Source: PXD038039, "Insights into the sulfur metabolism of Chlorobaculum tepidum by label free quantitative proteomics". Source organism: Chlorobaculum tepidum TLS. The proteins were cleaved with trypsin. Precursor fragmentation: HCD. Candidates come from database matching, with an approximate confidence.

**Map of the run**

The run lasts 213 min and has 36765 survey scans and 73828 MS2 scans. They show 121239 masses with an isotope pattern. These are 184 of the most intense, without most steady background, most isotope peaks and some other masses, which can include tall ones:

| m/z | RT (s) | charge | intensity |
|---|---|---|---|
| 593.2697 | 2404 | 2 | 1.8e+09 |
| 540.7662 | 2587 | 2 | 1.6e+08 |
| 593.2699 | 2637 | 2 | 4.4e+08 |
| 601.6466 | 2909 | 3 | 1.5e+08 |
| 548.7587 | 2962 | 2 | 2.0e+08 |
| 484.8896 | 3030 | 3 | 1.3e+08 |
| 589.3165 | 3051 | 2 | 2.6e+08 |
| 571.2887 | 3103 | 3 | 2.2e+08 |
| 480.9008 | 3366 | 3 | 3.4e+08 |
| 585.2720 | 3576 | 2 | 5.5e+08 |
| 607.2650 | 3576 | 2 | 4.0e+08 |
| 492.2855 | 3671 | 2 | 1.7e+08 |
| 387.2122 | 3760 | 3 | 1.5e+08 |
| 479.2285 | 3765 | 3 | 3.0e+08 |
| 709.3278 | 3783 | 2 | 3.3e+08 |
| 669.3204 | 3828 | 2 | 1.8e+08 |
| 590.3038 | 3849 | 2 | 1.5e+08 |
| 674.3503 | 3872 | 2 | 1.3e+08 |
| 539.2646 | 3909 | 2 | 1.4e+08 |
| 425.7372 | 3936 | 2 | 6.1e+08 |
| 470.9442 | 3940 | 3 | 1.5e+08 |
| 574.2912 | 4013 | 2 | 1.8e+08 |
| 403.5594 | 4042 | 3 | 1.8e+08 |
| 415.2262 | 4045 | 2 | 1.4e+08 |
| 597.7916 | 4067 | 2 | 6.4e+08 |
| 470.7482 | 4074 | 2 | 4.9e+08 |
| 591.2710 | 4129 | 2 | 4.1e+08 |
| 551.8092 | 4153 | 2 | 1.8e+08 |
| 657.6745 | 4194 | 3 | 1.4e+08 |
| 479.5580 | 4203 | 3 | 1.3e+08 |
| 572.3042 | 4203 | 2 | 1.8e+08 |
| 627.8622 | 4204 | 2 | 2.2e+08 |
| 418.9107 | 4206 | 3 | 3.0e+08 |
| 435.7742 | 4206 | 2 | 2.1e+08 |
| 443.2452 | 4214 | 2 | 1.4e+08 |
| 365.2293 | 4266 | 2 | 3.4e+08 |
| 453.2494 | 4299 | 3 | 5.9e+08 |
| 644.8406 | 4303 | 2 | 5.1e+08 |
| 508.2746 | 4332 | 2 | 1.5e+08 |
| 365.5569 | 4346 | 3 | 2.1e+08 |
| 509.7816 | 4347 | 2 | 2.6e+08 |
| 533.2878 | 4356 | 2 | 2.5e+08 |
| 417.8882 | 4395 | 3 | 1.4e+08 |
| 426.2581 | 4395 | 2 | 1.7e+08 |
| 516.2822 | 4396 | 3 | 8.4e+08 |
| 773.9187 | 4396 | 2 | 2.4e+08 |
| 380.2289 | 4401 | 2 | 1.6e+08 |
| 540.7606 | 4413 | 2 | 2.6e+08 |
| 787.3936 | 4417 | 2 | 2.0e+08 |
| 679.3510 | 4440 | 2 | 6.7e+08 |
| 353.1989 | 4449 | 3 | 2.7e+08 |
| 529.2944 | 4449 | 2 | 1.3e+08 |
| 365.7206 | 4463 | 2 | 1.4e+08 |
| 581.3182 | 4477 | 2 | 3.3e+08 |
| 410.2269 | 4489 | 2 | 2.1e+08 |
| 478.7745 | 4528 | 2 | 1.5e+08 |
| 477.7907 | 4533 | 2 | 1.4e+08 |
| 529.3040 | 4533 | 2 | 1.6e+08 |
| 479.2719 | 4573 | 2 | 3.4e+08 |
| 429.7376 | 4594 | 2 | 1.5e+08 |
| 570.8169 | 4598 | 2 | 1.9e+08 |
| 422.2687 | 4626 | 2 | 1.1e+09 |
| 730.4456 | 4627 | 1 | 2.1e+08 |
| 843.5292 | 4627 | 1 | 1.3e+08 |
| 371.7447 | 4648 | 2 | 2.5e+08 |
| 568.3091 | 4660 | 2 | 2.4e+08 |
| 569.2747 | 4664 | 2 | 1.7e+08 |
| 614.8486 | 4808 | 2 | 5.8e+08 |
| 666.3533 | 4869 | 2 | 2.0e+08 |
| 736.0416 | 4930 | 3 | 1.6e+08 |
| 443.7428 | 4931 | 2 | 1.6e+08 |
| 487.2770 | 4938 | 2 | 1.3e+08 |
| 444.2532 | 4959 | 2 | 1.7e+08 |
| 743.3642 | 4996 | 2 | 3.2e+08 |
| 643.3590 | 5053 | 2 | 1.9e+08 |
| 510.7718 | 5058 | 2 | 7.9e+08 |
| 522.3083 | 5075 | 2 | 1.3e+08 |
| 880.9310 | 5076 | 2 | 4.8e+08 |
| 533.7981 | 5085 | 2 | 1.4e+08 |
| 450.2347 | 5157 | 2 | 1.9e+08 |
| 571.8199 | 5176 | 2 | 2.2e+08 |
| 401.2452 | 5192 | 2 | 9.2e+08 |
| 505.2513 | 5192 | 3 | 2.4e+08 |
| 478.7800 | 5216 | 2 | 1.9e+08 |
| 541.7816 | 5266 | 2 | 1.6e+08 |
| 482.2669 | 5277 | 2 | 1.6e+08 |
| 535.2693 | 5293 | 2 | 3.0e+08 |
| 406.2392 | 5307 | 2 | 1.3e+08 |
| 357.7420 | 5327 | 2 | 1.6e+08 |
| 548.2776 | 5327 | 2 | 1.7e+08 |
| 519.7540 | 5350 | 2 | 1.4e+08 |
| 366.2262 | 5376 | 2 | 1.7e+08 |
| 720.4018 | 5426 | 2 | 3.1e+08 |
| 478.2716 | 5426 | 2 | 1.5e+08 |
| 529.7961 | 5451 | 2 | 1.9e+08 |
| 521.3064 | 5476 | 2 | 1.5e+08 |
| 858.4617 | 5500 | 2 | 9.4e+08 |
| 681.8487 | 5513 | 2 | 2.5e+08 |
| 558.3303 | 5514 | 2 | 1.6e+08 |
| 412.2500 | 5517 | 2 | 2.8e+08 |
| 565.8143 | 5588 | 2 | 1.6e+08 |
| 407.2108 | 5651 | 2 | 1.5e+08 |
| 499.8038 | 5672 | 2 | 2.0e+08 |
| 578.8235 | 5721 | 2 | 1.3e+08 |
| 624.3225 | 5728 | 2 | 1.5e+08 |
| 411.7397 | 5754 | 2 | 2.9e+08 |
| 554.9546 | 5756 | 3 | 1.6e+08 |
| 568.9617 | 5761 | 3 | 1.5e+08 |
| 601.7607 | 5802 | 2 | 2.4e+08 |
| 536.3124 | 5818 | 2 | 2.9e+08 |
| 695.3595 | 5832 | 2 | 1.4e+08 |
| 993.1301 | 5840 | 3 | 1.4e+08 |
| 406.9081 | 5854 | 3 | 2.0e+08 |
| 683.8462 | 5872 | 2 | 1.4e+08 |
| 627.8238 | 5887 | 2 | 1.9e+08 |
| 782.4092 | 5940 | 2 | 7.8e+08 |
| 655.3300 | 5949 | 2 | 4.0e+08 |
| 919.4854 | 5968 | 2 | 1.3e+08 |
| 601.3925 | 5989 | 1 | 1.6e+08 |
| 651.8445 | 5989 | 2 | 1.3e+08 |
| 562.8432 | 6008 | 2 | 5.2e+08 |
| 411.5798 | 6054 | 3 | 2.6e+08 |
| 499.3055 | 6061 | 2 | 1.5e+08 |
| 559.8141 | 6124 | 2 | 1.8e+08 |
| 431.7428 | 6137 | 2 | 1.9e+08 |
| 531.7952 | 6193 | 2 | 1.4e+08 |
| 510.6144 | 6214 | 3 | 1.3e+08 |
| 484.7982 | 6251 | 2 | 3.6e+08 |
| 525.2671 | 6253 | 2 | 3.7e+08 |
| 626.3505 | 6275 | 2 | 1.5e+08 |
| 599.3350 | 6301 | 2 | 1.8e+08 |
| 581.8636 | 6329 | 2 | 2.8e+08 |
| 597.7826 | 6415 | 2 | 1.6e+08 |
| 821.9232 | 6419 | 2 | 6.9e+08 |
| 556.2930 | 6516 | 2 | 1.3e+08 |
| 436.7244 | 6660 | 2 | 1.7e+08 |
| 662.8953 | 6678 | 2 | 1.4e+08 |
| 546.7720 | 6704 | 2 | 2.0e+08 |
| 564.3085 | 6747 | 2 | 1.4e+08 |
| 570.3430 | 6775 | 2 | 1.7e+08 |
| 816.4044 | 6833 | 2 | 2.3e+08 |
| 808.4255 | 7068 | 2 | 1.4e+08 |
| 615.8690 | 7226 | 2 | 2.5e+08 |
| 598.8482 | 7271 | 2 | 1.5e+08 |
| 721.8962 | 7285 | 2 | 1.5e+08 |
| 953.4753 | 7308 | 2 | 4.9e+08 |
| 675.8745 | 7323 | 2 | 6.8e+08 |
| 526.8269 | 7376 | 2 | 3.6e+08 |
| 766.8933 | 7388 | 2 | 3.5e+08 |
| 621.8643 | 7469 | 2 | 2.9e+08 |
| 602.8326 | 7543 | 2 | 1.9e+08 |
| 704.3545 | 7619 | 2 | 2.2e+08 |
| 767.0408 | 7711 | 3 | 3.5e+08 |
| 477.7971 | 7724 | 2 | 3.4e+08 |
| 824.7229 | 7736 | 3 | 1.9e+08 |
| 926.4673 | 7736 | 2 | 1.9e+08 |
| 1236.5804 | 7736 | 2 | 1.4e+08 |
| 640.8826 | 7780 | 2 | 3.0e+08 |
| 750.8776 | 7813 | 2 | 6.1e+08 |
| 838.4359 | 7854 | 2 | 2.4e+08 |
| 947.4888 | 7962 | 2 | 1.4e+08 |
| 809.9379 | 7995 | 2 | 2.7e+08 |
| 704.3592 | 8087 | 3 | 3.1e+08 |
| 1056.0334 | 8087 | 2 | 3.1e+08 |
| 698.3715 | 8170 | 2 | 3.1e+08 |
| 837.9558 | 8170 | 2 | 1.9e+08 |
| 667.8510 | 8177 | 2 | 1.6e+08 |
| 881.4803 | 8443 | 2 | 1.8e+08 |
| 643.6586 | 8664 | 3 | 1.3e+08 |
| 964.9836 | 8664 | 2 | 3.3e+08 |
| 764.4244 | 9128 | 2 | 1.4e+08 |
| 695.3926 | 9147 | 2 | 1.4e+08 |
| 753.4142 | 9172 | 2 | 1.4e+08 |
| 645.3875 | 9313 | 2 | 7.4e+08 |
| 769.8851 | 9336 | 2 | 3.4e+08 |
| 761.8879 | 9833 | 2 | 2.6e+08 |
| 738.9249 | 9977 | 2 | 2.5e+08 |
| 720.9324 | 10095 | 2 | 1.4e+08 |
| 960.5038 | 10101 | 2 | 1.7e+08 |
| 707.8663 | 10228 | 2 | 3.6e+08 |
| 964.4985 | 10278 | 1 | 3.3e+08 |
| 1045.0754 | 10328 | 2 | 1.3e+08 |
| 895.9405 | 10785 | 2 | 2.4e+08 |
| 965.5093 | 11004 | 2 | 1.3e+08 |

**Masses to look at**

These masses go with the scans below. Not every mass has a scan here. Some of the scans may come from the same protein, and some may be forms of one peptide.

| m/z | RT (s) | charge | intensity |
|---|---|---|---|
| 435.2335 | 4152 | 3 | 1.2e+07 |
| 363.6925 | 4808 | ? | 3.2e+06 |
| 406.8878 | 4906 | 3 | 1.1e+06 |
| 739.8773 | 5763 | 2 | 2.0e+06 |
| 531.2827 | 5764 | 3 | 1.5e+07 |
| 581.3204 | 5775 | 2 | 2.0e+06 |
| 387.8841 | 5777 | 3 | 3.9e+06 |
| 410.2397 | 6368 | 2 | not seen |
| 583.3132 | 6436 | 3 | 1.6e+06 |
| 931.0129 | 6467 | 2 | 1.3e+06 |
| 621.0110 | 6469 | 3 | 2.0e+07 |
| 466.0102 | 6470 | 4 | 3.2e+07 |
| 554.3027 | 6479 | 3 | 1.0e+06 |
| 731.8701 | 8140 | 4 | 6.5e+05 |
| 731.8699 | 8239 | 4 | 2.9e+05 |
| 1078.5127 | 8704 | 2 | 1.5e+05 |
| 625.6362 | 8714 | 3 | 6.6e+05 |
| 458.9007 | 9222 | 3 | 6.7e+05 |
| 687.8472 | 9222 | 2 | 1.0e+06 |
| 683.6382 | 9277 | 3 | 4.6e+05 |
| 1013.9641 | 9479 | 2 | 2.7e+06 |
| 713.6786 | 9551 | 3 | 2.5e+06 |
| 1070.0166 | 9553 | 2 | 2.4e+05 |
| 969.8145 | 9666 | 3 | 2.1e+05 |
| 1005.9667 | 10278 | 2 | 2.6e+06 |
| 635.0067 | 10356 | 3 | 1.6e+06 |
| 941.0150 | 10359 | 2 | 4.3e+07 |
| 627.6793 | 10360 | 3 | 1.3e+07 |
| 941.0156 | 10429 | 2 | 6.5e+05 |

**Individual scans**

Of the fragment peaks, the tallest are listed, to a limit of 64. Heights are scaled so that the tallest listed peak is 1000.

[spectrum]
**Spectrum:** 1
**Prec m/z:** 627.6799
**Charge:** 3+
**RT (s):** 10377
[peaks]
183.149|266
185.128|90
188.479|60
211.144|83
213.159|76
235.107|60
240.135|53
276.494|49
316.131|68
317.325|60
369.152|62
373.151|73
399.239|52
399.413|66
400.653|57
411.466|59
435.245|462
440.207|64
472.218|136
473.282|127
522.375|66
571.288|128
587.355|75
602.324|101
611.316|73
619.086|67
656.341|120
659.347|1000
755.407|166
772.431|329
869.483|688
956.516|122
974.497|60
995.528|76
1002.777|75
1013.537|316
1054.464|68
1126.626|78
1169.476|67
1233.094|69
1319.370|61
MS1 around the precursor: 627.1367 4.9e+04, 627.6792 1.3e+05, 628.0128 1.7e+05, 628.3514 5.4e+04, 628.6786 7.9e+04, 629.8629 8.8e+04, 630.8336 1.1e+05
Explained peaks:
| m/z | ion |
|---|---|
| 473.282 | y4 |
| 602.324 | y5 +E |
| 659.347 | y6 +G |
| 772.431 | y7 +L |
| 869.483 | y8 +P |
| 435.245 | y8^2+ |
| 956.516 | y9 +S |
| 1013.537 | y10 +G |
| 1126.626 | y11 +I |
| 472.218 | b4 |
| 571.288 | b5 +V |
| 755.407 | b7 +LA |
| 995.528 | y10-18 |
| 183.149 | int. PL-28 |
| 185.128 | int. LA |
| 211.144 | int. PL |
| 213.159 | int. VL |
| 316.131 | int. EW |
| 373.151 | int. GEW |
| 399.239 | int. WVL |
ID: VGEWVLAIGSPLGENLAR
How sure: 0.99
Competing matches: none close

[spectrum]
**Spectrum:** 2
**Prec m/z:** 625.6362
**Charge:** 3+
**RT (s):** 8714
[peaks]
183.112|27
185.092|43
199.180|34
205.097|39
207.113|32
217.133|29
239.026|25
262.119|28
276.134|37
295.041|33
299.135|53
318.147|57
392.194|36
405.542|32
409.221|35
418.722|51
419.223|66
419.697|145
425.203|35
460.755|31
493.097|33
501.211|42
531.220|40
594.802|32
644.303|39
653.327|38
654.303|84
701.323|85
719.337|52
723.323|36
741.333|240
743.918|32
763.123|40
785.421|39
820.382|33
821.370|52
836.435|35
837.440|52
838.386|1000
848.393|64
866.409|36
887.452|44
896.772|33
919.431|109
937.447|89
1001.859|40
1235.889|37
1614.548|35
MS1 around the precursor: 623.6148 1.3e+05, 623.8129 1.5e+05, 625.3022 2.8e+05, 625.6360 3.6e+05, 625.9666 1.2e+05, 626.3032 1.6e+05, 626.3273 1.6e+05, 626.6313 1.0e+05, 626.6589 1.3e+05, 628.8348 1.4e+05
Explained peaks:
| m/z | ion |
|---|---|
| 409.221 | y3 +AYR |
| 654.303 | y5 +NM |
| 741.333 | y6 +S |
| 838.386 | y7 +P |
| 419.697 | y7^2+ |
| 719.337 | b8 |
| 866.409 | b9 +F |
| 937.447 | b10 +A |
| 392.194 | y3-17 |
| 262.119 | y4-17^2+ |
| 723.323 | y6-18 |
| 820.382 | y7-18 |
| 821.370 | y7-17 |
| 531.220 | b6-18 |
| 644.303 | b7-18 |
| 701.323 | b8-18 |
| 848.393 | b9-18 |
| 919.431 | b10-18 |
| 185.092 | int. PS |
| 205.097 | int. GF |
| 276.134 | int. GFA |
| 299.135 | int. PSN |
| 501.211 | int. PSNMA |
ID: TGGFEGIGFAVPSNMAYR isolated at M+1
How sure: 0.90
Competing matches: none close

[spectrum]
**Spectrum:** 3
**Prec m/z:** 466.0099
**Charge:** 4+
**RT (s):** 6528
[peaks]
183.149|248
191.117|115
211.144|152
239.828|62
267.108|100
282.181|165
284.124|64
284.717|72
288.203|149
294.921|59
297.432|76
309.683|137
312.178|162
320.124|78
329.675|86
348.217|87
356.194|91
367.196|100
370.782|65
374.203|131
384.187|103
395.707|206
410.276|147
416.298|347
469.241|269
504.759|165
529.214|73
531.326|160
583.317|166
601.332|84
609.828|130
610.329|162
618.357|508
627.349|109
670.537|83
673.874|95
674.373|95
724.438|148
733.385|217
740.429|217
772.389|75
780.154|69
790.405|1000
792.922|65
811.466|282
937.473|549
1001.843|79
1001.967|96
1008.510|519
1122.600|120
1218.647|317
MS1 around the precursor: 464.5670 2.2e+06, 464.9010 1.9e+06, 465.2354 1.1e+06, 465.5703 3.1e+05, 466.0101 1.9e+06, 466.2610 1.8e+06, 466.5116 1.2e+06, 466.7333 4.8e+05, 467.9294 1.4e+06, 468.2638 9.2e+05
Explained peaks:
| m/z | ion |
|---|---|
| 288.203 | y2 +LR |
| 416.298 | y3 +K |
| 531.326 | y4 +D |
| 618.357 | y5 +S |
| 309.683 | y5^2+ |
| 733.385 | y6 +D |
| 367.196 | y6^2+ |
| 790.405 | y7 +G |
| 395.707 | y7^2+ |
| 937.473 | y8 +F |
| 469.241 | y8^2+ |
| 1008.510 | y9 +A |
| 504.759 | y9^2+ |
| 1218.647 | y11 +PI |
| 609.828 | y11^2+ |
| 673.874 | y12^2+ +K |
| 583.317 | y17^3+ |
| 740.429 | b8 |
| 601.332 | y5-17 |
| 772.389 | y7-18 |
| 384.187 | b5-18 |
| 183.149 | int. PI-28 |
| 211.144 | int. PI |
| 282.181 | int. PIA |
| 320.124 | int. FGD |
| 410.276 | int. KPIA |
| 610.329 | y11^2+ isotope |
| 674.373 | y12^2+ isotope |
ID: ISGSGLKPIAFGDSDKLR
How sure: 0.99
Competing matches: none close

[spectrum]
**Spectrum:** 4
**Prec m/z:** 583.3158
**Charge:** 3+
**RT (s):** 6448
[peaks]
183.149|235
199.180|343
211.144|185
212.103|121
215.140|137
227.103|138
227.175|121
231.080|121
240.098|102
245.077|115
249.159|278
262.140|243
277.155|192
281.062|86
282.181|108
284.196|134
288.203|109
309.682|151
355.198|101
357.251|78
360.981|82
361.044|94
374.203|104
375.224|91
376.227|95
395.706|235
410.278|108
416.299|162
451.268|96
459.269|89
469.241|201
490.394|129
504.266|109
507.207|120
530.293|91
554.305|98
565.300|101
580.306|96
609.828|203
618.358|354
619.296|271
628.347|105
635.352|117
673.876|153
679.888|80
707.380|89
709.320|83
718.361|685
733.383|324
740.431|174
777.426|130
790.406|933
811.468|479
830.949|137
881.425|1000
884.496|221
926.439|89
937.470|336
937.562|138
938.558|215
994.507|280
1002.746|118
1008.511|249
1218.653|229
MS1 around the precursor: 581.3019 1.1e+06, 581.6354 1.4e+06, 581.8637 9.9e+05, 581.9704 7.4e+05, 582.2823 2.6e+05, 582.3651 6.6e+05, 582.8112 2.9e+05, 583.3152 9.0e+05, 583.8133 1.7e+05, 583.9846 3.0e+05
Against scan 3, this peptide measures about 113.08 Da lighter. The peaks in common include scan 3's y7, y7^2+, y8, y8^2+, y9, y11, y11^2+ and y12^2+.
Explained peaks:
| m/z | ion |
|---|---|
| 288.203 | y2 +LR |
| 416.299 | y3 +K |
| 618.358 | y5 +SD |
| 309.682 | y5^2+ |
| 733.383 | y6 +D |
| 790.406 | y7 +G |
| 395.706 | y7^2+ |
| 937.470 | y8 +F |
| 469.241 | y8^2+ |
| 1008.511 | y9 +A |
| 1218.653 | y11 +PI |
| 609.828 | y11^2+ |
| 673.876 | y12^2+ +K |
| 830.949 | y16^2+ |
| 554.305 | y16^3+ |
| 530.293 | b6 |
| 740.431 | b8 +PI |
| 811.468 | b9 +A |
| 282.181 | int. PIA |
| 410.278 | int. KPIA |
ID: SGSGLKPIAFGDSDKLR
How sure: 0.99
Competing matches: none close

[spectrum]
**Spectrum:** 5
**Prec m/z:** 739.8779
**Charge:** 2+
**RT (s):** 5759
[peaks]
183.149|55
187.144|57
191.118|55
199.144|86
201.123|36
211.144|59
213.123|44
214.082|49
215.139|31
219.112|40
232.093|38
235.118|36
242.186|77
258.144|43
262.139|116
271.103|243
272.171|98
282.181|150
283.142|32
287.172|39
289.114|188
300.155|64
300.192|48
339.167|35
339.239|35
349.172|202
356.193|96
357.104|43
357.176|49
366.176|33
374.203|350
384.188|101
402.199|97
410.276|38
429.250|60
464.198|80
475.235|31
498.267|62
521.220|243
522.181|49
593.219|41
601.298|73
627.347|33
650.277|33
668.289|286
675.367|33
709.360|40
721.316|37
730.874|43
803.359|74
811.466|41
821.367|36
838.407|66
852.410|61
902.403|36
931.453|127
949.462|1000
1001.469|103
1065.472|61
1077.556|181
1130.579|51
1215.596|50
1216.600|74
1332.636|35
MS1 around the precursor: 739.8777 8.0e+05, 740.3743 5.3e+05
Relative to scan 4, the neutral mass is about 269.18 Da lighter. Shared peaks include scan 4's b9. Moved by the same mass: scan 4's y5 to 349.172 (y3 here), y6 to 464.198 (y4 here), y7 to 521.220 (y5 here), y8 to 668.289 (y6 here), y11 to 949.462 (y9 here).
Explained peaks:
| m/z | ion |
|---|---|
| 262.139 | y2 +DK |
| 349.172 | y3 +S |
| 464.198 | y4 +D |
| 521.220 | y5 +G |
| 668.289 | y6 +F |
| 852.410 | y8 +IA |
| 949.462 | y9 +P |
| 475.235 | y9^2+ |
| 1077.556 | y10 +K |
| 232.093 | b3 +SGS |
| 289.114 | b4 +G |
| 402.199 | b5 +L |
| 627.347 | b7 +KP |
| 811.466 | b9 +IA |
| 1130.579 | b12 +FGD |
| 1332.636 | b14 +SD |
| 650.277 | y6-18 |
| 721.316 | y7-18 |
| 931.453 | y9-18 |
| 214.082 | b3-18 |
| 271.103 | b4-18 |
| 384.188 | b5-18 |
| 374.203 | a5 |
| 730.874 | precursor-18^2+ |
| 183.149 | int. PI-28 |
| 191.118 | int. AF-28 |
| 211.144 | int. PI |
| 219.112 | int. AF |
| 242.186 | int. LK |
| 258.144 | int. SGL |
| 282.181 | int. PIA |
| 339.239 | int. LKP |
| 410.276 | int. KPIA |
| 429.250 | int. PIAF |
| 601.298 | int. PIAFGD |
ID: SGSGLKPIAFGDSDK
How sure: 0.99
Competing matches: none close

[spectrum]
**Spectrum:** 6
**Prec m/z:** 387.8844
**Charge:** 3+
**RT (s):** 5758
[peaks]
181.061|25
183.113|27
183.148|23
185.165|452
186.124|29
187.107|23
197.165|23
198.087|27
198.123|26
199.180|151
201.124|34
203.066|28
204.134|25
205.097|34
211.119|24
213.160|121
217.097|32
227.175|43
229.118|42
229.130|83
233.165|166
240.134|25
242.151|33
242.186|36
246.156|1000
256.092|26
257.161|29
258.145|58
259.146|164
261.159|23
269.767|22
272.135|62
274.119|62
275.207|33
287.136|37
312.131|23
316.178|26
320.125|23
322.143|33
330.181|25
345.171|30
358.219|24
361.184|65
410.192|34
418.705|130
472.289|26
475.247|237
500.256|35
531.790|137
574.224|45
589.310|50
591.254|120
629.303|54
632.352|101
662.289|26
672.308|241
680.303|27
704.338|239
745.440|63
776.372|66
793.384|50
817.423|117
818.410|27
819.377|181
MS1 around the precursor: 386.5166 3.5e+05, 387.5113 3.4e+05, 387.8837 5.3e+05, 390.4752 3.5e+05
Explained peaks:
| m/z | ion |
|---|---|
| 246.156 | y2 +AR |
| 361.184 | y3 +D |
| 259.146 | y4^2+ +R |
| 345.171 | y6^2+ +GD |
| 418.705 | y7^2+ +F |
| 475.247 | y8^2+ +L |
| 531.790 | y9^2+ +L |
| 213.160 | b2 +VL |
| 229.130 | y2-17 |
| 500.256 | y4-17 |
| 672.308 | y6-17 |
| 819.377 | y7-17 |
| 410.192 | y7-17^2+ |
| 185.165 | a2 |
| 199.180 | int. LL-28 |
| 205.097 | int. FG |
| 227.175 | int. LL |
| 233.165 | int. LF-28 |
| 261.159 | int. LF |
| 272.135 | int. DR |
| 320.125 | int. FGD |
ID: VLLFGDRDAR
How sure: 0.99
Competing matches: none close

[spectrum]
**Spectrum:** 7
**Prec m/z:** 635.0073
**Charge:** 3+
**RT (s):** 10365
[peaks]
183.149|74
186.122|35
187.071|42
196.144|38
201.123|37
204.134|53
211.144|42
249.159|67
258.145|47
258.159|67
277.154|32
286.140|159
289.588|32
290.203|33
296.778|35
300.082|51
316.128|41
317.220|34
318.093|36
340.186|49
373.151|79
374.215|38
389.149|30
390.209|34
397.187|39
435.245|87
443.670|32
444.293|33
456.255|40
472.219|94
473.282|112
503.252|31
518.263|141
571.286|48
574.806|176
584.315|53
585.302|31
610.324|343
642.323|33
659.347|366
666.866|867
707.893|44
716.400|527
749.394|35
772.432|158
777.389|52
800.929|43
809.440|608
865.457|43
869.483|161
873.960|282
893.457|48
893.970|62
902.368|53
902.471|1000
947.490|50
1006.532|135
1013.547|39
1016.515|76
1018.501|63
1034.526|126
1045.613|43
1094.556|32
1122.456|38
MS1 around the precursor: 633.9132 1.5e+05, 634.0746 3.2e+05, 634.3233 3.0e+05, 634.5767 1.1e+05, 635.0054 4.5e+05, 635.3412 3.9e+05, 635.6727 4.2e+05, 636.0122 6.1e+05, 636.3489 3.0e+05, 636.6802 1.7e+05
Explained peaks: no assignments
ID: no reliable match

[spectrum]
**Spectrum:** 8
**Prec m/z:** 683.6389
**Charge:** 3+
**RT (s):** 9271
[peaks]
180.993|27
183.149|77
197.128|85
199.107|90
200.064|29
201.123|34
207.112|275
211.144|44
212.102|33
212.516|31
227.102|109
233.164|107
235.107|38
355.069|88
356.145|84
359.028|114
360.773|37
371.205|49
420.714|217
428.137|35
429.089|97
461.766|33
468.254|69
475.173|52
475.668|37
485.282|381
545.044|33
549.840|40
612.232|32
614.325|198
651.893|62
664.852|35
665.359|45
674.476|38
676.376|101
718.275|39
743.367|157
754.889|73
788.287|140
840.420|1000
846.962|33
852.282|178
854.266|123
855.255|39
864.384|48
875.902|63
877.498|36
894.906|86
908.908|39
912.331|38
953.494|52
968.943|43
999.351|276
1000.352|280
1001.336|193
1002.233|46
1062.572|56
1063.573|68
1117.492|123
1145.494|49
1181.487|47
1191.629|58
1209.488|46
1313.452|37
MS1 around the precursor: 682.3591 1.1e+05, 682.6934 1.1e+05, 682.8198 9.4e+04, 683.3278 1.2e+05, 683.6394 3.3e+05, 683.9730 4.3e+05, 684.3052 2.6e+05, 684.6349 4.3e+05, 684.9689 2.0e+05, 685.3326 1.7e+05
Explained peaks:
| m/z | ion |
|---|---|
| 485.282 | y4 |
| 614.325 | y5 +E |
| 743.367 | y6 +E |
| 840.420 | y7 +P |
| 420.714 | y7^2+ |
| 235.107 | b2 +SF |
| 852.282 | b7 |
| 999.351 | b8 +F |
| 1209.488 | b10 +PL |
| 371.205 | y3-17 |
| 468.254 | y4-17 |
| 788.287 | b7-64 |
| 1145.494 | b10-64 |
| 207.112 | a2 |
| 1181.487 | a10 |
| 183.149 | int. PL-28 |
| 199.107 | int. PE-28 |
| 211.144 | int. PL |
| 212.102 | int. PN |
| 227.102 | int. PE |
| 356.145 | int. PEE |
| 1000.352 | b8 isotope |
ID: SFGEM(+15.99)FDFPLPEEPNVR, carrying a sodium ion in place of a proton (+21.982 Da) at an undetermined site
How sure: 0.90
Competing matches: none close

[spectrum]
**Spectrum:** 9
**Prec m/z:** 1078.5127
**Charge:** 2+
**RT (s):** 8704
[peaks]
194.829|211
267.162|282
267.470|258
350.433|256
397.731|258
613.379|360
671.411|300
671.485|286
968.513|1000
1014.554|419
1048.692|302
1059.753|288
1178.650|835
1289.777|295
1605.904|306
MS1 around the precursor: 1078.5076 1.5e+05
Explained peaks:
| m/z | ion |
|---|---|
| 613.379 | y5 |
| 968.513 | y8 +PEE |
| 1178.650 | y10 +PL |
ID: SFGEM(+15.99)FDFPLPEEPNVRK isolated at M+1
How sure: 0.60
Competing matches: none close

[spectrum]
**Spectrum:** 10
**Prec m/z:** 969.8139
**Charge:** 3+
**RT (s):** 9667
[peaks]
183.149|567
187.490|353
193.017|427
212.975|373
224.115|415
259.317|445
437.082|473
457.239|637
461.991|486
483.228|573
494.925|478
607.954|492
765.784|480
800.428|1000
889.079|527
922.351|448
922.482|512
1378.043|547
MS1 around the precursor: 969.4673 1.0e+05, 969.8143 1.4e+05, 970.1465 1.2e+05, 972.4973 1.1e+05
Explained peaks: no assignments
ID: no confident match

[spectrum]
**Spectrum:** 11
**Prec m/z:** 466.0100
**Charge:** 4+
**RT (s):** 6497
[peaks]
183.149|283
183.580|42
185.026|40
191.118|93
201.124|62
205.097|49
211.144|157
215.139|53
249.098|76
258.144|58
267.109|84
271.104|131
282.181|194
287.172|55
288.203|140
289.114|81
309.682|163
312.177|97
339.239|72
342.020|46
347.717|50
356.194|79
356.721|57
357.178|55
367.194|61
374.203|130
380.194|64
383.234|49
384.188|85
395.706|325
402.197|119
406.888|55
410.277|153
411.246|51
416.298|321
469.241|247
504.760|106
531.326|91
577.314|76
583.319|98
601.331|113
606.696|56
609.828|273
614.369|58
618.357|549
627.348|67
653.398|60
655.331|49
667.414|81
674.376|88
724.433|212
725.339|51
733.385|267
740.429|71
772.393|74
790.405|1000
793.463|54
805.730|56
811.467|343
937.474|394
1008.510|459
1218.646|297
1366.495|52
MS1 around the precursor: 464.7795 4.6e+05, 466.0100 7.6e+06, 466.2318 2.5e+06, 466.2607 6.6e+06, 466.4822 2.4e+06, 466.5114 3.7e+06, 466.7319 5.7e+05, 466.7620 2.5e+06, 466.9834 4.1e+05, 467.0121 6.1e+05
The same precursor as scan 3. Recurring here: that scan's y7^2+, y8, y8^2+, y9, y9^2+, y11, y11^2+ and y17^3+.
Explained peaks:
| m/z | ion |
|---|---|
| 288.203 | y2 +LR |
| 416.298 | y3 +K |
| 531.326 | y4 +D |
| 618.357 | y5 +S |
| 309.682 | y5^2+ |
| 733.385 | y6 +D |
| 367.194 | y6^2+ |
| 790.405 | y7 +G |
| 395.706 | y7^2+ |
| 937.474 | y8 +F |
| 469.241 | y8^2+ |
| 1008.510 | y9 +A |
| 504.760 | y9^2+ |
| 1218.646 | y11 +PI |
| 609.828 | y11^2+ |
| 406.888 | y11^3+ |
| 583.319 | y17^3+ |
| 201.124 | b2 +IS |
| 258.144 | b3 +G |
| 402.197 | b5 +SG |
| 740.429 | b8 +LKP |
| 601.331 | y5-17 |
| 772.393 | y7-18 |
| 384.188 | b5-18 |
| 374.203 | a5 |
| 183.149 | int. PI-28 |
| 205.097 | int. FG |
| 211.144 | int. PI |
| 282.181 | int. PIA |
| 289.114 | int. SGSG |
| 339.239 | int. LKP |
| 410.277 | int. KPIA |
ID: ISGSGLKPIAFGDSDKLR
How sure: 0.99
Competing matches: none close

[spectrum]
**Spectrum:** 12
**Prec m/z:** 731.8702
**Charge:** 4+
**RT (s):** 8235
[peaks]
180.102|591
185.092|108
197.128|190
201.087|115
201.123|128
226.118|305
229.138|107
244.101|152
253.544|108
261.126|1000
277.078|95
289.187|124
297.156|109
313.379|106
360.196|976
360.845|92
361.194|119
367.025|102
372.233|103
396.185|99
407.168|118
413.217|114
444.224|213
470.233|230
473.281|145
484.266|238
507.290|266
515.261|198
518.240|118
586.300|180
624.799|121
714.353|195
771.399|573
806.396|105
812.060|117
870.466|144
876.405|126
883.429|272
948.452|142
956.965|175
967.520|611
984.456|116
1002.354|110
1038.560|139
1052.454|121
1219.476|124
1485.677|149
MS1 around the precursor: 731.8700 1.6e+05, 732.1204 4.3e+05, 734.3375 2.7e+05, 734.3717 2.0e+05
Explained peaks:
| m/z | ion |
|---|---|
| 413.217 | y3 +HEK |
| 470.233 | y4 +G |
| 771.399 | y7 +STI |
| 870.466 | y8 +V |
| 967.520 | y9 +P |
| 484.266 | y9^2+ |
| 1038.560 | y10 +A |
| 806.396 | y15^2+ |
| 883.429 | y17^2+ +PG |
| 956.965 | y18^2+ +F |
| 261.126 | b2 +LM(+15.99) |
| 360.196 | b3 +V |
| 473.281 | b4 +L |
| 396.185 | y3-17 |
| 948.452 | y18-17^2+ |
| 197.128 | b2-64 |
| 226.118 | int. PAG |
| 407.168 | int. PGHD |
ID: LM(+15.99)VLPAGTNVFPGHDYGTAPVSTIGHEK
How sure: 0.90
Competing matches: none close

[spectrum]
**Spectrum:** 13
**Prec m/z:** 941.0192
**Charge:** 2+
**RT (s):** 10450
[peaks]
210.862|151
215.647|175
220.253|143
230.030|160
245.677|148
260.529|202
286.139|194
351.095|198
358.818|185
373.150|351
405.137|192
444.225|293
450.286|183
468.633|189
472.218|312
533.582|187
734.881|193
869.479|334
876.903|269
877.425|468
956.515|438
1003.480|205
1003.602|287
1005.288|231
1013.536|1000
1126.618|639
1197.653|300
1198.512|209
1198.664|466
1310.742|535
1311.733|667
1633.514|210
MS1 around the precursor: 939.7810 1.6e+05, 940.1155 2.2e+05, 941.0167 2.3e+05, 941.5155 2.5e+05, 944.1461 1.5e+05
The same neutral mass as scan 1, at another charge. Shared peaks include scan 1's b4, y8, y9, y10 and y11.
Explained peaks:
| m/z | ion |
|---|---|
| 869.479 | y8 |
| 956.515 | y9 +S |
| 1013.536 | y10 +G |
| 1126.618 | y11 +I |
| 1197.653 | y12 +A |
| 1310.742 | y13 +L |
| 286.139 | b3 +VGE |
| 472.218 | b4 +W |
| 444.225 | a4 |
| 373.150 | int. GEW |
ID: VGEWVLAIGSPLGENLAR
How sure: 0.90
Competing matches: none close

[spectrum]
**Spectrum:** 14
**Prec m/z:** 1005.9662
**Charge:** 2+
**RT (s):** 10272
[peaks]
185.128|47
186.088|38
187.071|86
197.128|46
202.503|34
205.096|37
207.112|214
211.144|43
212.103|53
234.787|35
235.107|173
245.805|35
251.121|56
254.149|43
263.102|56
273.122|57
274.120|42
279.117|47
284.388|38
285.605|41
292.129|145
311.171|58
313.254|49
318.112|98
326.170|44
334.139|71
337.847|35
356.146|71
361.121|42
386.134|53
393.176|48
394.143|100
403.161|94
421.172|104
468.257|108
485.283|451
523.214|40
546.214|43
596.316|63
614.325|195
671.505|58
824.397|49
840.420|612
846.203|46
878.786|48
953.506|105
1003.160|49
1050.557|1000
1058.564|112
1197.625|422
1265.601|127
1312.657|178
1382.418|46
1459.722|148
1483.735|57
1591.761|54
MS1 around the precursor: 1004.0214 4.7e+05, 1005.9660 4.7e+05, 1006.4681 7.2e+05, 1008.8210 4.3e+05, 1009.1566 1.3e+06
Relative to scan 8, this peptide measures about 37.98 Da lighter. Shared peaks include that scan's b2, y4, y5 and y7.
Explained peaks:
| m/z | ion |
|---|---|
| 485.283 | y4 |
| 614.325 | y5 +E |
| 840.420 | y7 +PE |
| 953.506 | y8 +L |
| 1050.557 | y9 +P |
| 1197.625 | y10 +F |
| 1312.657 | y11 +D |
| 1459.722 | y12 +F |
| 235.107 | b2 +SF |
| 292.129 | b3 +G |
| 421.172 | b4 +E |
| 468.257 | y4-17 |
| 596.316 | y5-18 |
| 274.120 | b3-18 |
| 403.161 | b4-18 |
| 207.112 | a2 |
| 393.176 | a4 |
| 187.071 | int. GE |
| 205.096 | int. FG |
| 211.144 | int. PL |
| 212.103 | int. PN |
| 251.121 | int. MF-28 |
| 263.102 | int. FD |
| 279.117 | int. MF |
| 311.171 | int. PNV |
| 318.112 | int. GEM |
| 334.139 | int. FGE |
| 356.146 | int. PEE |
| 394.143 | int. MFD |
ID: SFGEMFDFPLPEEPNVR
How sure: 0.99
Competing matches: none close

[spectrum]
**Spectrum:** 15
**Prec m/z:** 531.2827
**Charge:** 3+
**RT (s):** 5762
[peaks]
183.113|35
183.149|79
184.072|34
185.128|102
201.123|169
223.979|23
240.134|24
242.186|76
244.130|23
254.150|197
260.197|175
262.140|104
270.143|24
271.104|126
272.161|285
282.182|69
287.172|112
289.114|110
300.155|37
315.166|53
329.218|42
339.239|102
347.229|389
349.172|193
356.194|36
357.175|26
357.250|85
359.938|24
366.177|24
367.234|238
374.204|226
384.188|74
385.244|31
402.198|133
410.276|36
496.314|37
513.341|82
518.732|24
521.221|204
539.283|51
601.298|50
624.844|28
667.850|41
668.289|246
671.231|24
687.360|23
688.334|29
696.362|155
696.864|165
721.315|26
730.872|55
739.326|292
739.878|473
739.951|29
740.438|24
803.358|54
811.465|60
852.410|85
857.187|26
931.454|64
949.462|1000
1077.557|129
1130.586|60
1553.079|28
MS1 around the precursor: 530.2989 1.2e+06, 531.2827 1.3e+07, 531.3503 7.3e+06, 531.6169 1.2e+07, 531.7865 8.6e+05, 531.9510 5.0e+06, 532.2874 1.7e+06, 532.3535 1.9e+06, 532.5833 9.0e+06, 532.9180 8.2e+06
Compared with scan 5, this peptide measures about 113.09 Da heavier. The two peak together, so the shorter may have broken off the longer in the ion source. The peaks in common include that scan's y2, y3, y5, y6, y8, y9 and y10. Moved by the same mass: that scan's b4 to 402.198 (b5 here).
Explained peaks:
| m/z | ion |
|---|---|
| 262.140 | y2 +DK |
| 349.172 | y3 +S |
| 521.221 | y5 +GD |
| 668.289 | y6 +F |
| 739.326 | y7 +A |
| 852.410 | y8 +I |
| 949.462 | y9 +P |
| 1077.557 | y10 +K |
| 539.283 | y10^2+ |
| 667.850 | y13^2+ +SGL |
| 696.362 | y14^2+ +G |
| 739.878 | y15^2+ +S |
| 201.123 | b2 +IS |
| 402.198 | b5 +GSG |
| 244.130 | y2-18 |
| 721.315 | y7-18 |
| 931.454 | y9-18 |
| 687.360 | y14-18^2+ |
| 730.872 | y15-18^2+ |
| 183.113 | b2-18 |
| 240.134 | b3-18 |
| 384.188 | b5-18 |
| 374.204 | a5 |
| 185.128 | int. IA |
| 242.186 | int. LK |
| 282.182 | int. PIA |
| 289.114 | int. SGSG |
| 315.166 | int. GSGL |
| 339.239 | int. LKP |
| 410.276 | int. KPIA |
| 601.298 | int. PIAFGD |
| 696.864 | y14^2+ isotope |
ID: ISGSGLKPIAFGDSDK
How sure: 0.99
Competing matches: none close

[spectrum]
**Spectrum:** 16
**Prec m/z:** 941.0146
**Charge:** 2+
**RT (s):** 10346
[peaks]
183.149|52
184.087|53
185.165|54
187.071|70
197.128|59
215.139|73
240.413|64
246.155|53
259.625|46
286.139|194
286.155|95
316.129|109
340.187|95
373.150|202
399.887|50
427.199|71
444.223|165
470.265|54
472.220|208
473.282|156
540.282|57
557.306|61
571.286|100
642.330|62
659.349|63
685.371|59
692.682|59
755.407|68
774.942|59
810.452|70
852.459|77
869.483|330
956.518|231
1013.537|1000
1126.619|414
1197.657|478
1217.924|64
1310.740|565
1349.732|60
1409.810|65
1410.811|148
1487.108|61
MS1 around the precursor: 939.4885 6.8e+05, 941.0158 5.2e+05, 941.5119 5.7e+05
Same neutral mass as scan 1, in a different charge state. The peaks in common include that scan's b5, b7, y4, y6, y8, y9, y10 and y11.
Explained peaks:
| m/z | ion |
|---|---|
| 246.155 | y2 +AR |
| 473.282 | y4 +NL |
| 659.349 | y6 +GE |
| 869.483 | y8 +PL |
| 956.518 | y9 +S |
| 1013.537 | y10 +G |
| 1126.619 | y11 +I |
| 1197.657 | y12 +A |
| 1310.740 | y13 +L |
| 1409.810 | y14 +V |
| 286.139 | b3 +VGE |
| 472.220 | b4 +W |
| 571.286 | b5 +V |
| 755.407 | b7 +LA |
| 852.459 | y8-17 |
| 444.223 | a4 |
| 187.071 | int. GE |
| 286.155 | int. WV |
| 316.129 | int. EW |
| 373.150 | int. GEW |
ID: VGEWVLAIGSPLGENLAR
How sure: 0.99
Competing matches: none close

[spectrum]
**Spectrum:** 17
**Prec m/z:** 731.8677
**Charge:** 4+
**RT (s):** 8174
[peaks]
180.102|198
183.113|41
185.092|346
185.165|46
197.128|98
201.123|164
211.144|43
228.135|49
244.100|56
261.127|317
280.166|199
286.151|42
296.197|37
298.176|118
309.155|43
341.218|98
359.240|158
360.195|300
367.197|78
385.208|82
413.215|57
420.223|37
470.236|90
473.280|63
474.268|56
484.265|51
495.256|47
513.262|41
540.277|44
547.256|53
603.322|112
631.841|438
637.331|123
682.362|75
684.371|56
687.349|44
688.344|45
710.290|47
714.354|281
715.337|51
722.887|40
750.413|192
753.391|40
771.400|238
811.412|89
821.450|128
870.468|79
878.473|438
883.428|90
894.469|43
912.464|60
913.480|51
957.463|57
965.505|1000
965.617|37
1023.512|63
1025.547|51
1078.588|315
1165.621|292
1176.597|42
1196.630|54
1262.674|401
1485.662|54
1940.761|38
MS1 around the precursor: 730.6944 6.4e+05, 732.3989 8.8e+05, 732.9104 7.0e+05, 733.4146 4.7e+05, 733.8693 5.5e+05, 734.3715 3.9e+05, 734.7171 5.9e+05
The same precursor as scan 12. Shared peaks include scan 12's b3, b4, y3, y4, y7, y8, y9^2+ and y17^2+.
Explained peaks:
| m/z | ion |
|---|---|
| 413.215 | y3 +HEK |
| 470.236 | y4 +G |
| 684.371 | y6 +TI |
| 771.400 | y7 +S |
| 870.468 | y8 +V |
| 484.265 | y9^2+ +P |
| 1196.630 | y12 +GTA |
| 883.428 | y17^2+ |
| 261.127 | b2 +LM(+15.99) |
| 360.195 | b3 +V |
| 473.280 | b4 +L |
| 913.480 | b9 |
| 753.391 | y7-18 |
| 197.128 | b2-64 |
| 296.197 | b3-64 |
ID: LM(+15.99)VLPAGTNVFPGHDYGTAPVSTIGHEK
How sure: 0.90
Competing matches: none close
Probable second peptide in the scan: VTPSISGALYDAIR (2+), giving b2 201.123, b3 298.176, y3 359.240, b4 385.208, y4 474.268, y5 637.331, y6 750.413, y7 821.450, y8 878.473, y9 965.505, y10 1078.588, y11 1165.621, y12 1262.674

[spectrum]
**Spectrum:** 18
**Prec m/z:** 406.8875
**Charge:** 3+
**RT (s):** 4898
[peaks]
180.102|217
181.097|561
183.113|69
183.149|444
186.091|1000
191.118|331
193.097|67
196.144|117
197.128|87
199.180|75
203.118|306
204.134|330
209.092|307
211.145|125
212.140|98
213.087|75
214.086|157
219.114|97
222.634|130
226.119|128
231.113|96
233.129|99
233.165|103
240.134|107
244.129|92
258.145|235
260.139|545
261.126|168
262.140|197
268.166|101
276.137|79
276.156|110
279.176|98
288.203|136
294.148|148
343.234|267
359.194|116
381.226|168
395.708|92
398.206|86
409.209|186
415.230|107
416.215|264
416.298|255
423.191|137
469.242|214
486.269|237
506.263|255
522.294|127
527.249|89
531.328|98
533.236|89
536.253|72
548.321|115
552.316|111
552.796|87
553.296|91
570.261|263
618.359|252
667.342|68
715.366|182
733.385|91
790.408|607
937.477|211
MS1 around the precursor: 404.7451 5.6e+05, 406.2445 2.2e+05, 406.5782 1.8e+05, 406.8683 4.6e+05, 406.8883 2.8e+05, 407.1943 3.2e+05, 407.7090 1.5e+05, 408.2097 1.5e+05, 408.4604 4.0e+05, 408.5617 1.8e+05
Relative to scan 4, this peptide measures about 529.28 Da lighter. Recurring here: scan 4's y2, y3, y5, y6, y7, y7^2+, y8 and y8^2+. Moved by the same mass: scan 4's b8 to 211.145 (b2 here).
Explained peaks:
| m/z | ion |
|---|---|
| 288.203 | y2 +LR |
| 416.298 | y3 +K |
| 531.328 | y4 +D |
| 618.359 | y5 +S |
| 733.385 | y6 +D |
| 790.408 | y7 +G |
| 395.708 | y7^2+ |
| 937.477 | y8 +F |
| 469.242 | y8^2+ |
| 211.145 | b2 +PI |
| 486.269 | b5 +AFG |
| 183.149 | a2 |
| 276.137 | int. AFG |
ID: PIAFGDSDKLR
How sure: 0.99
Competing matches: none close

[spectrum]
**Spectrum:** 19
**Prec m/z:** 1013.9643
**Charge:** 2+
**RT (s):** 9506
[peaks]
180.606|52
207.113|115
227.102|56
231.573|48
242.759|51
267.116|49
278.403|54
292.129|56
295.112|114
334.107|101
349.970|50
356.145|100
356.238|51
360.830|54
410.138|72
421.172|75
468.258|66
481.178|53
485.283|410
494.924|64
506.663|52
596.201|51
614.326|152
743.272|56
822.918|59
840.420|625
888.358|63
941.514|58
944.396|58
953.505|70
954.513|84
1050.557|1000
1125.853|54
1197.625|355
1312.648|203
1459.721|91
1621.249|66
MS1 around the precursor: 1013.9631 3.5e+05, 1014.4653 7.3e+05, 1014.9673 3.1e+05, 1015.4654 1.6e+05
Compared with scan 14, the neutral mass is about 16.00 Da heavier. The peaks in common include that scan's y4, y5, y7, y8, y9, y10, y11 and y12.
Explained peaks:
| m/z | ion |
|---|---|
| 485.283 | y4 |
| 614.326 | y5 +E |
| 840.420 | y7 +PE |
| 953.505 | y8 +L |
| 1050.557 | y9 +P |
| 1197.625 | y10 +F |
| 1312.648 | y11 +D |
| 1459.721 | y12 +F |
| 292.129 | b3 +SFG |
| 421.172 | b4 +E |
| 468.258 | y4-17 |
| 207.113 | a2 |
| 227.102 | int. PE |
| 267.116 | int. M(+15.99)F-28 |
| 295.112 | int. M(+15.99)F |
| 334.107 | int. GEM(+15.99) |
| 356.145 | int. PEE |
| 410.138 | int. M(+15.99)FD |
| 481.178 | int. FGEM(+15.99) |
| 954.513 | y8 isotope |
ID: SFGEM(+15.99)FDFPLPEEPNVR
How sure: 0.99
Competing matches: none close

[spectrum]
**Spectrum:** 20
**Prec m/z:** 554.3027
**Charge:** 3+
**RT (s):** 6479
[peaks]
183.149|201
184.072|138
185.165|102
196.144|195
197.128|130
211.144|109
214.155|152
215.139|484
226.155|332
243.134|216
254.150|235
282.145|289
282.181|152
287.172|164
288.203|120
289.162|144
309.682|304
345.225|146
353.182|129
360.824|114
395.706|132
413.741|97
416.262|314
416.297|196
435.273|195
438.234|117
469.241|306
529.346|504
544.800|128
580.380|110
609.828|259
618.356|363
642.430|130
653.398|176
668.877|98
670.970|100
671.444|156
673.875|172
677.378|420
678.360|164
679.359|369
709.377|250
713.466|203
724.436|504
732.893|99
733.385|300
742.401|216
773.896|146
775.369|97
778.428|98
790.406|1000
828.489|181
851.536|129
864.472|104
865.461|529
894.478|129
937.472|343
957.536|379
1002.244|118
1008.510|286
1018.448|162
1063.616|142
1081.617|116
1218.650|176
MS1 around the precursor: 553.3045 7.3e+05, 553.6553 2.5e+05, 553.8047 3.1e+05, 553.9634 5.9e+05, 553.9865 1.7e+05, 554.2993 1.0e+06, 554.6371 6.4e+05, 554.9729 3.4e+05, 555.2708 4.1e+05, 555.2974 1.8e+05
Compared with scan 4, the neutral mass is about 87.04 Da lighter. Recurring here: that scan's y7, y7^2+, y8, y8^2+, y9, y11, y11^2+ and y12^2+. Shifted by that mass: that scan's b8 to 653.398 (b7 here), b9 to 724.436 (b8 here).
Explained peaks:
| m/z | ion |
|---|---|
| 288.203 | y2 +LR |
| 416.297 | y3 +K |
| 618.356 | y5 +SD |
| 309.682 | y5^2+ |
| 733.385 | y6 +D |
| 790.406 | y7 +G |
| 395.706 | y7^2+ |
| 937.472 | y8 +F |
| 469.241 | y8^2+ |
| 1008.510 | y9 +A |
| 1218.650 | y11 +PI |
| 609.828 | y11^2+ |
| 673.875 | y12^2+ +K |
| 653.398 | b7 |
| 724.436 | b8 +A |
| 184.072 | b3-18 |
| 282.181 | int. PIA |
ID: GSGLKPIAFGDSDKLR
How sure: 0.99
Competing matches: none close

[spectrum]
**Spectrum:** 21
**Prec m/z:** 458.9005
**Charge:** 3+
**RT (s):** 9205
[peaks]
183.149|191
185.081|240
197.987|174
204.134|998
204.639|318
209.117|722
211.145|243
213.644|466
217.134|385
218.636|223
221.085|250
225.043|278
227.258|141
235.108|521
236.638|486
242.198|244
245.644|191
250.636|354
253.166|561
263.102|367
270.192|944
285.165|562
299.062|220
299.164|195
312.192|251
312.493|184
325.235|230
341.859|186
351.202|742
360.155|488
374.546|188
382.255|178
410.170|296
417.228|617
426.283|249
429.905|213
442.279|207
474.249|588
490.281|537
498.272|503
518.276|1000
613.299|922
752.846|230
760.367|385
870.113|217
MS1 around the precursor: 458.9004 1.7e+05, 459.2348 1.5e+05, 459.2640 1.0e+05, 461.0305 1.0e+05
Explained peaks:
| m/z | ion |
|---|---|
| 204.134 | y2 +GK |
| 351.202 | y3 +F |
| 498.272 | y4 +F |
| 613.299 | y5 +D |
| 760.367 | y6 +F |
| 270.192 | b2 +RI |
| 417.228 | b3 +M(+15.99) |
| 209.117 | b3^2+ |
| 518.276 | b4 +T |
| 253.166 | b2-17 |
| 250.636 | b4-18^2+ |
| 299.164 | b5-18^2+ |
| 242.198 | a2 |
| 490.281 | a4 |
| 235.108 | int. FD-28 |
| 263.102 | int. FD |
| 360.155 | int. PFD |
| 410.170 | int. FDF |
ID: RIM(+15.99)TPFDFFGK
How sure: 0.99
Competing matches: none close

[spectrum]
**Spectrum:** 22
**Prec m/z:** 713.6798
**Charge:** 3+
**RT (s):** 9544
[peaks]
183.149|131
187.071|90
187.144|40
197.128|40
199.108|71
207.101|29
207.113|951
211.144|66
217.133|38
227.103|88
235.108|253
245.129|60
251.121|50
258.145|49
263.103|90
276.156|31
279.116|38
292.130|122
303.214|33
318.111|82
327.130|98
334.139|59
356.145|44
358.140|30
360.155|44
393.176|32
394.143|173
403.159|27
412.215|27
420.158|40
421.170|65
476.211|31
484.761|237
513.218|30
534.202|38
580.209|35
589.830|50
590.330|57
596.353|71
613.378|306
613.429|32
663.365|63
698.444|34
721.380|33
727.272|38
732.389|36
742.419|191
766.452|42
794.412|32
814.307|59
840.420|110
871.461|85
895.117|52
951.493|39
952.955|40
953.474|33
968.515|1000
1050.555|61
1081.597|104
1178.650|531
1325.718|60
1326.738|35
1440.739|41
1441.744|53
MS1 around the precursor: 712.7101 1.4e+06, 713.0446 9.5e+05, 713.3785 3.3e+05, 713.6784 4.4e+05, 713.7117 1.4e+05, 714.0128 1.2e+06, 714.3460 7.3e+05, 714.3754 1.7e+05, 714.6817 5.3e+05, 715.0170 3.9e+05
Relative to scan 14, the neutral mass is about 128.10 Da heavier. Shared peaks include that scan's b2, b3 and b4. Moved by the same mass: that scan's y4 to 613.378 (y5 here), y5 to 742.419 (y6 here), y7 to 968.515 (y8 here), y8 to 1081.597 (y9 here), y9 to 1178.650 (y10 here).
Explained peaks:
| m/z | ion |
|---|---|
| 303.214 | y2 +RK |
| 613.378 | y5 +PNV |
| 742.419 | y6 +E |
| 871.461 | y7 +E |
| 968.515 | y8 +P |
| 484.761 | y8^2+ |
| 1081.597 | y9 +L |
| 1178.650 | y10 +P |
| 589.830 | y10^2+ |
| 1325.718 | y11 +F |
| 663.365 | y11^2+ |
| 1440.739 | y12 +D |
| 794.412 | y13^2+ +F |
| 952.955 | y16^2+ +GEM |
| 235.108 | b2 +SF |
| 292.130 | b3 +G |
| 421.170 | b4 +E |
| 814.307 | b7 +MFD |
| 596.353 | y5-17 |
| 951.493 | y8-17 |
| 403.159 | b4-18 |
| 534.202 | b5-18 |
| 207.113 | a2 |
| 393.176 | a4 |
| 183.149 | int. PL-28 |
| 187.071 | int. GE |
| 199.108 | int. PE-28 |
| 211.144 | int. PL |
| 217.133 | int. FP-28 |
| 227.103 | int. PE |
| 245.129 | int. FP |
| 251.121 | int. MF-28 |
| 263.103 | int. FD |
| 279.116 | int. MF |
| 318.111 | int. GEM |
| 334.139 | int. FGE |
| 356.145 | int. PEE |
| 360.155 | int. DFP |
| 394.143 | int. MFD |
| 590.330 | y10^2+ isotope |
| 1441.744 | y12 isotope |
ID: SFGEMFDFPLPEEPNVRK
How sure: 0.99
Competing matches: none close

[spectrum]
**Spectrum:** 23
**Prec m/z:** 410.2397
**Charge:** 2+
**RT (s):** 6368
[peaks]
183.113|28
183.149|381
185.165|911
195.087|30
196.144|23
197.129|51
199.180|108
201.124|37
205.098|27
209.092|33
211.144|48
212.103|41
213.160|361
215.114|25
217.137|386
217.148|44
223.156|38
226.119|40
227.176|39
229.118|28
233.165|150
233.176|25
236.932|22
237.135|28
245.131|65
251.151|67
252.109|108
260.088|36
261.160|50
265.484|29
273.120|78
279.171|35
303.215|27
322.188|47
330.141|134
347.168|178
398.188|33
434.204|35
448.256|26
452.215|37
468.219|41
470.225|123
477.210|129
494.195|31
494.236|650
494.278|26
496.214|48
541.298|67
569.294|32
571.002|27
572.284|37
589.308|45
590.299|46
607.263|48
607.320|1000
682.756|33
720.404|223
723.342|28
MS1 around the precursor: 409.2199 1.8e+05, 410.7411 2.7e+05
Explained peaks:
| m/z | ion |
|---|---|
| 347.168 | y3 +GDR |
| 494.236 | y4 +F |
| 607.320 | y5 +L |
| 720.404 | y6 +L |
| 213.160 | b2 +VL |
| 273.120 | y2-17 |
| 330.141 | y3-17 |
| 477.210 | y4-17 |
| 589.308 | y5-18 |
| 590.299 | y5-17 |
| 185.165 | a2 |
| 199.180 | int. LL-28 |
| 205.098 | int. FG |
| 227.176 | int. LL |
| 233.165 | int. LF-28 |
| 261.160 | int. LF |
ID: VLLFGDR
How sure: 0.98
Competing matches: none close

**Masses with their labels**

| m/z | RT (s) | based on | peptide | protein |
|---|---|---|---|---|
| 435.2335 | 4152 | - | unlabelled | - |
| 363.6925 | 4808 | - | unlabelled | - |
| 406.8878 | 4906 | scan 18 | PIAFGDSDKLR | Serine protease (Q8KCH4) |
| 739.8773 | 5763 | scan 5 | SGSGLKPIAFGDSDK | Serine protease (Q8KCH4) |
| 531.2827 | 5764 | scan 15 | ISGSGLKPIAFGDSDK | Serine protease (Q8KCH4) |
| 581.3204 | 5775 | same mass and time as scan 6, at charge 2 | VLLFGDRDAR | Hydroxyacylglutathione hydrolase, putative (Q8KAV6) |
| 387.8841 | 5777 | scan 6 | VLLFGDRDAR | Hydroxyacylglutathione hydrolase, putative (Q8KAV6) |
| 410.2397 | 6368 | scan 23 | VLLFGDR | Hydroxyacylglutathione hydrolase, putative (Q8KAV6) |
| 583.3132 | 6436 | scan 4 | SGSGLKPIAFGDSDKLR | Serine protease (Q8KCH4) |
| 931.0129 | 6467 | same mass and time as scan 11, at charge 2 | ISGSGLKPIAFGDSDKLR | Serine protease (Q8KCH4) |
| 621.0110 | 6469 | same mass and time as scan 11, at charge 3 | ISGSGLKPIAFGDSDKLR | Serine protease (Q8KCH4) |
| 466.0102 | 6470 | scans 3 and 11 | ISGSGLKPIAFGDSDKLR | Serine protease (Q8KCH4) |
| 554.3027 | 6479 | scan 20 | GSGLKPIAFGDSDKLR | Serine protease (Q8KCH4) |
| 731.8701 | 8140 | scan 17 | LM(+15.99)VLPAGTNVFPGHDYGTAPVSTIGHEK | Hydroxyacylglutathione hydrolase, putative (Q8KAV6) |
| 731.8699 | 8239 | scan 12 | LM(+15.99)VLPAGTNVFPGHDYGTAPVSTIGHEK | Hydroxyacylglutathione hydrolase, putative (Q8KAV6) |
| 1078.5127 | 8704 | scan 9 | SFGEM(+15.99)FDFPLPEEPNVRK isolated at M+1 (uncertain) | Serine protease (Q8KCH4), if the peptide is right |
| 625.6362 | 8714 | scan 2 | TGGFEGIGFAVPSNMAYR isolated at M+1 | Serine protease (Q8KCH4) |
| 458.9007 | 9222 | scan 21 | RIM(+15.99)TPFDFFGK | Serine protease (Q8KCH4) |
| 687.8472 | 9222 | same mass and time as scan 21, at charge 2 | RIM(+15.99)TPFDFFGK | Serine protease (Q8KCH4) |
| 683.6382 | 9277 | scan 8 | SFGEM(+15.99)FDFPLPEEPNVR with a sodium ion in place of a proton (+21.982 Da) (unlocalised) | Serine protease (Q8KCH4) |
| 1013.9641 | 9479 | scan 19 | SFGEM(+15.99)FDFPLPEEPNVR | Serine protease (Q8KCH4) |
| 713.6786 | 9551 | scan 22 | SFGEMFDFPLPEEPNVRK | Serine protease (Q8KCH4) |
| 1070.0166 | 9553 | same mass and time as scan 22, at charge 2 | SFGEMFDFPLPEEPNVRK | Serine protease (Q8KCH4) |
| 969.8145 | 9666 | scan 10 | unlabelled | - |
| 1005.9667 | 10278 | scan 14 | SFGEMFDFPLPEEPNVR | Serine protease (Q8KCH4) |
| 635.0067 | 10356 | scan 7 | unlabelled | - |
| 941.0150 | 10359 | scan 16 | VGEWVLAIGSPLGENLAR | Serine protease (Q8KCH4) |
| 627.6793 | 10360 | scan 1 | VGEWVLAIGSPLGENLAR | Serine protease (Q8KCH4) |
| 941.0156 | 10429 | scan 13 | VGEWVLAIGSPLGENLAR | Serine protease (Q8KCH4) |

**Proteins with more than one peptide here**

- Scans 1, 2, 3, 4, 5, 8, 11, 13, 14, 15, 16, 18, 19, 20, 21 and 22: 11 peptides of Serine protease (CT1447, Q8KCH4). These scans cover residues 93-121, 180-215 and 272-289 of its 505 residues. Scan 9 may belong here too.
- Scans 6, 12, 17 and 23: 3 peptides of Hydroxyacylglutathione hydrolase, putative (CT2045, Q8KAV6). These scans cover residues 78-87 and 157-184 of its 215 residues.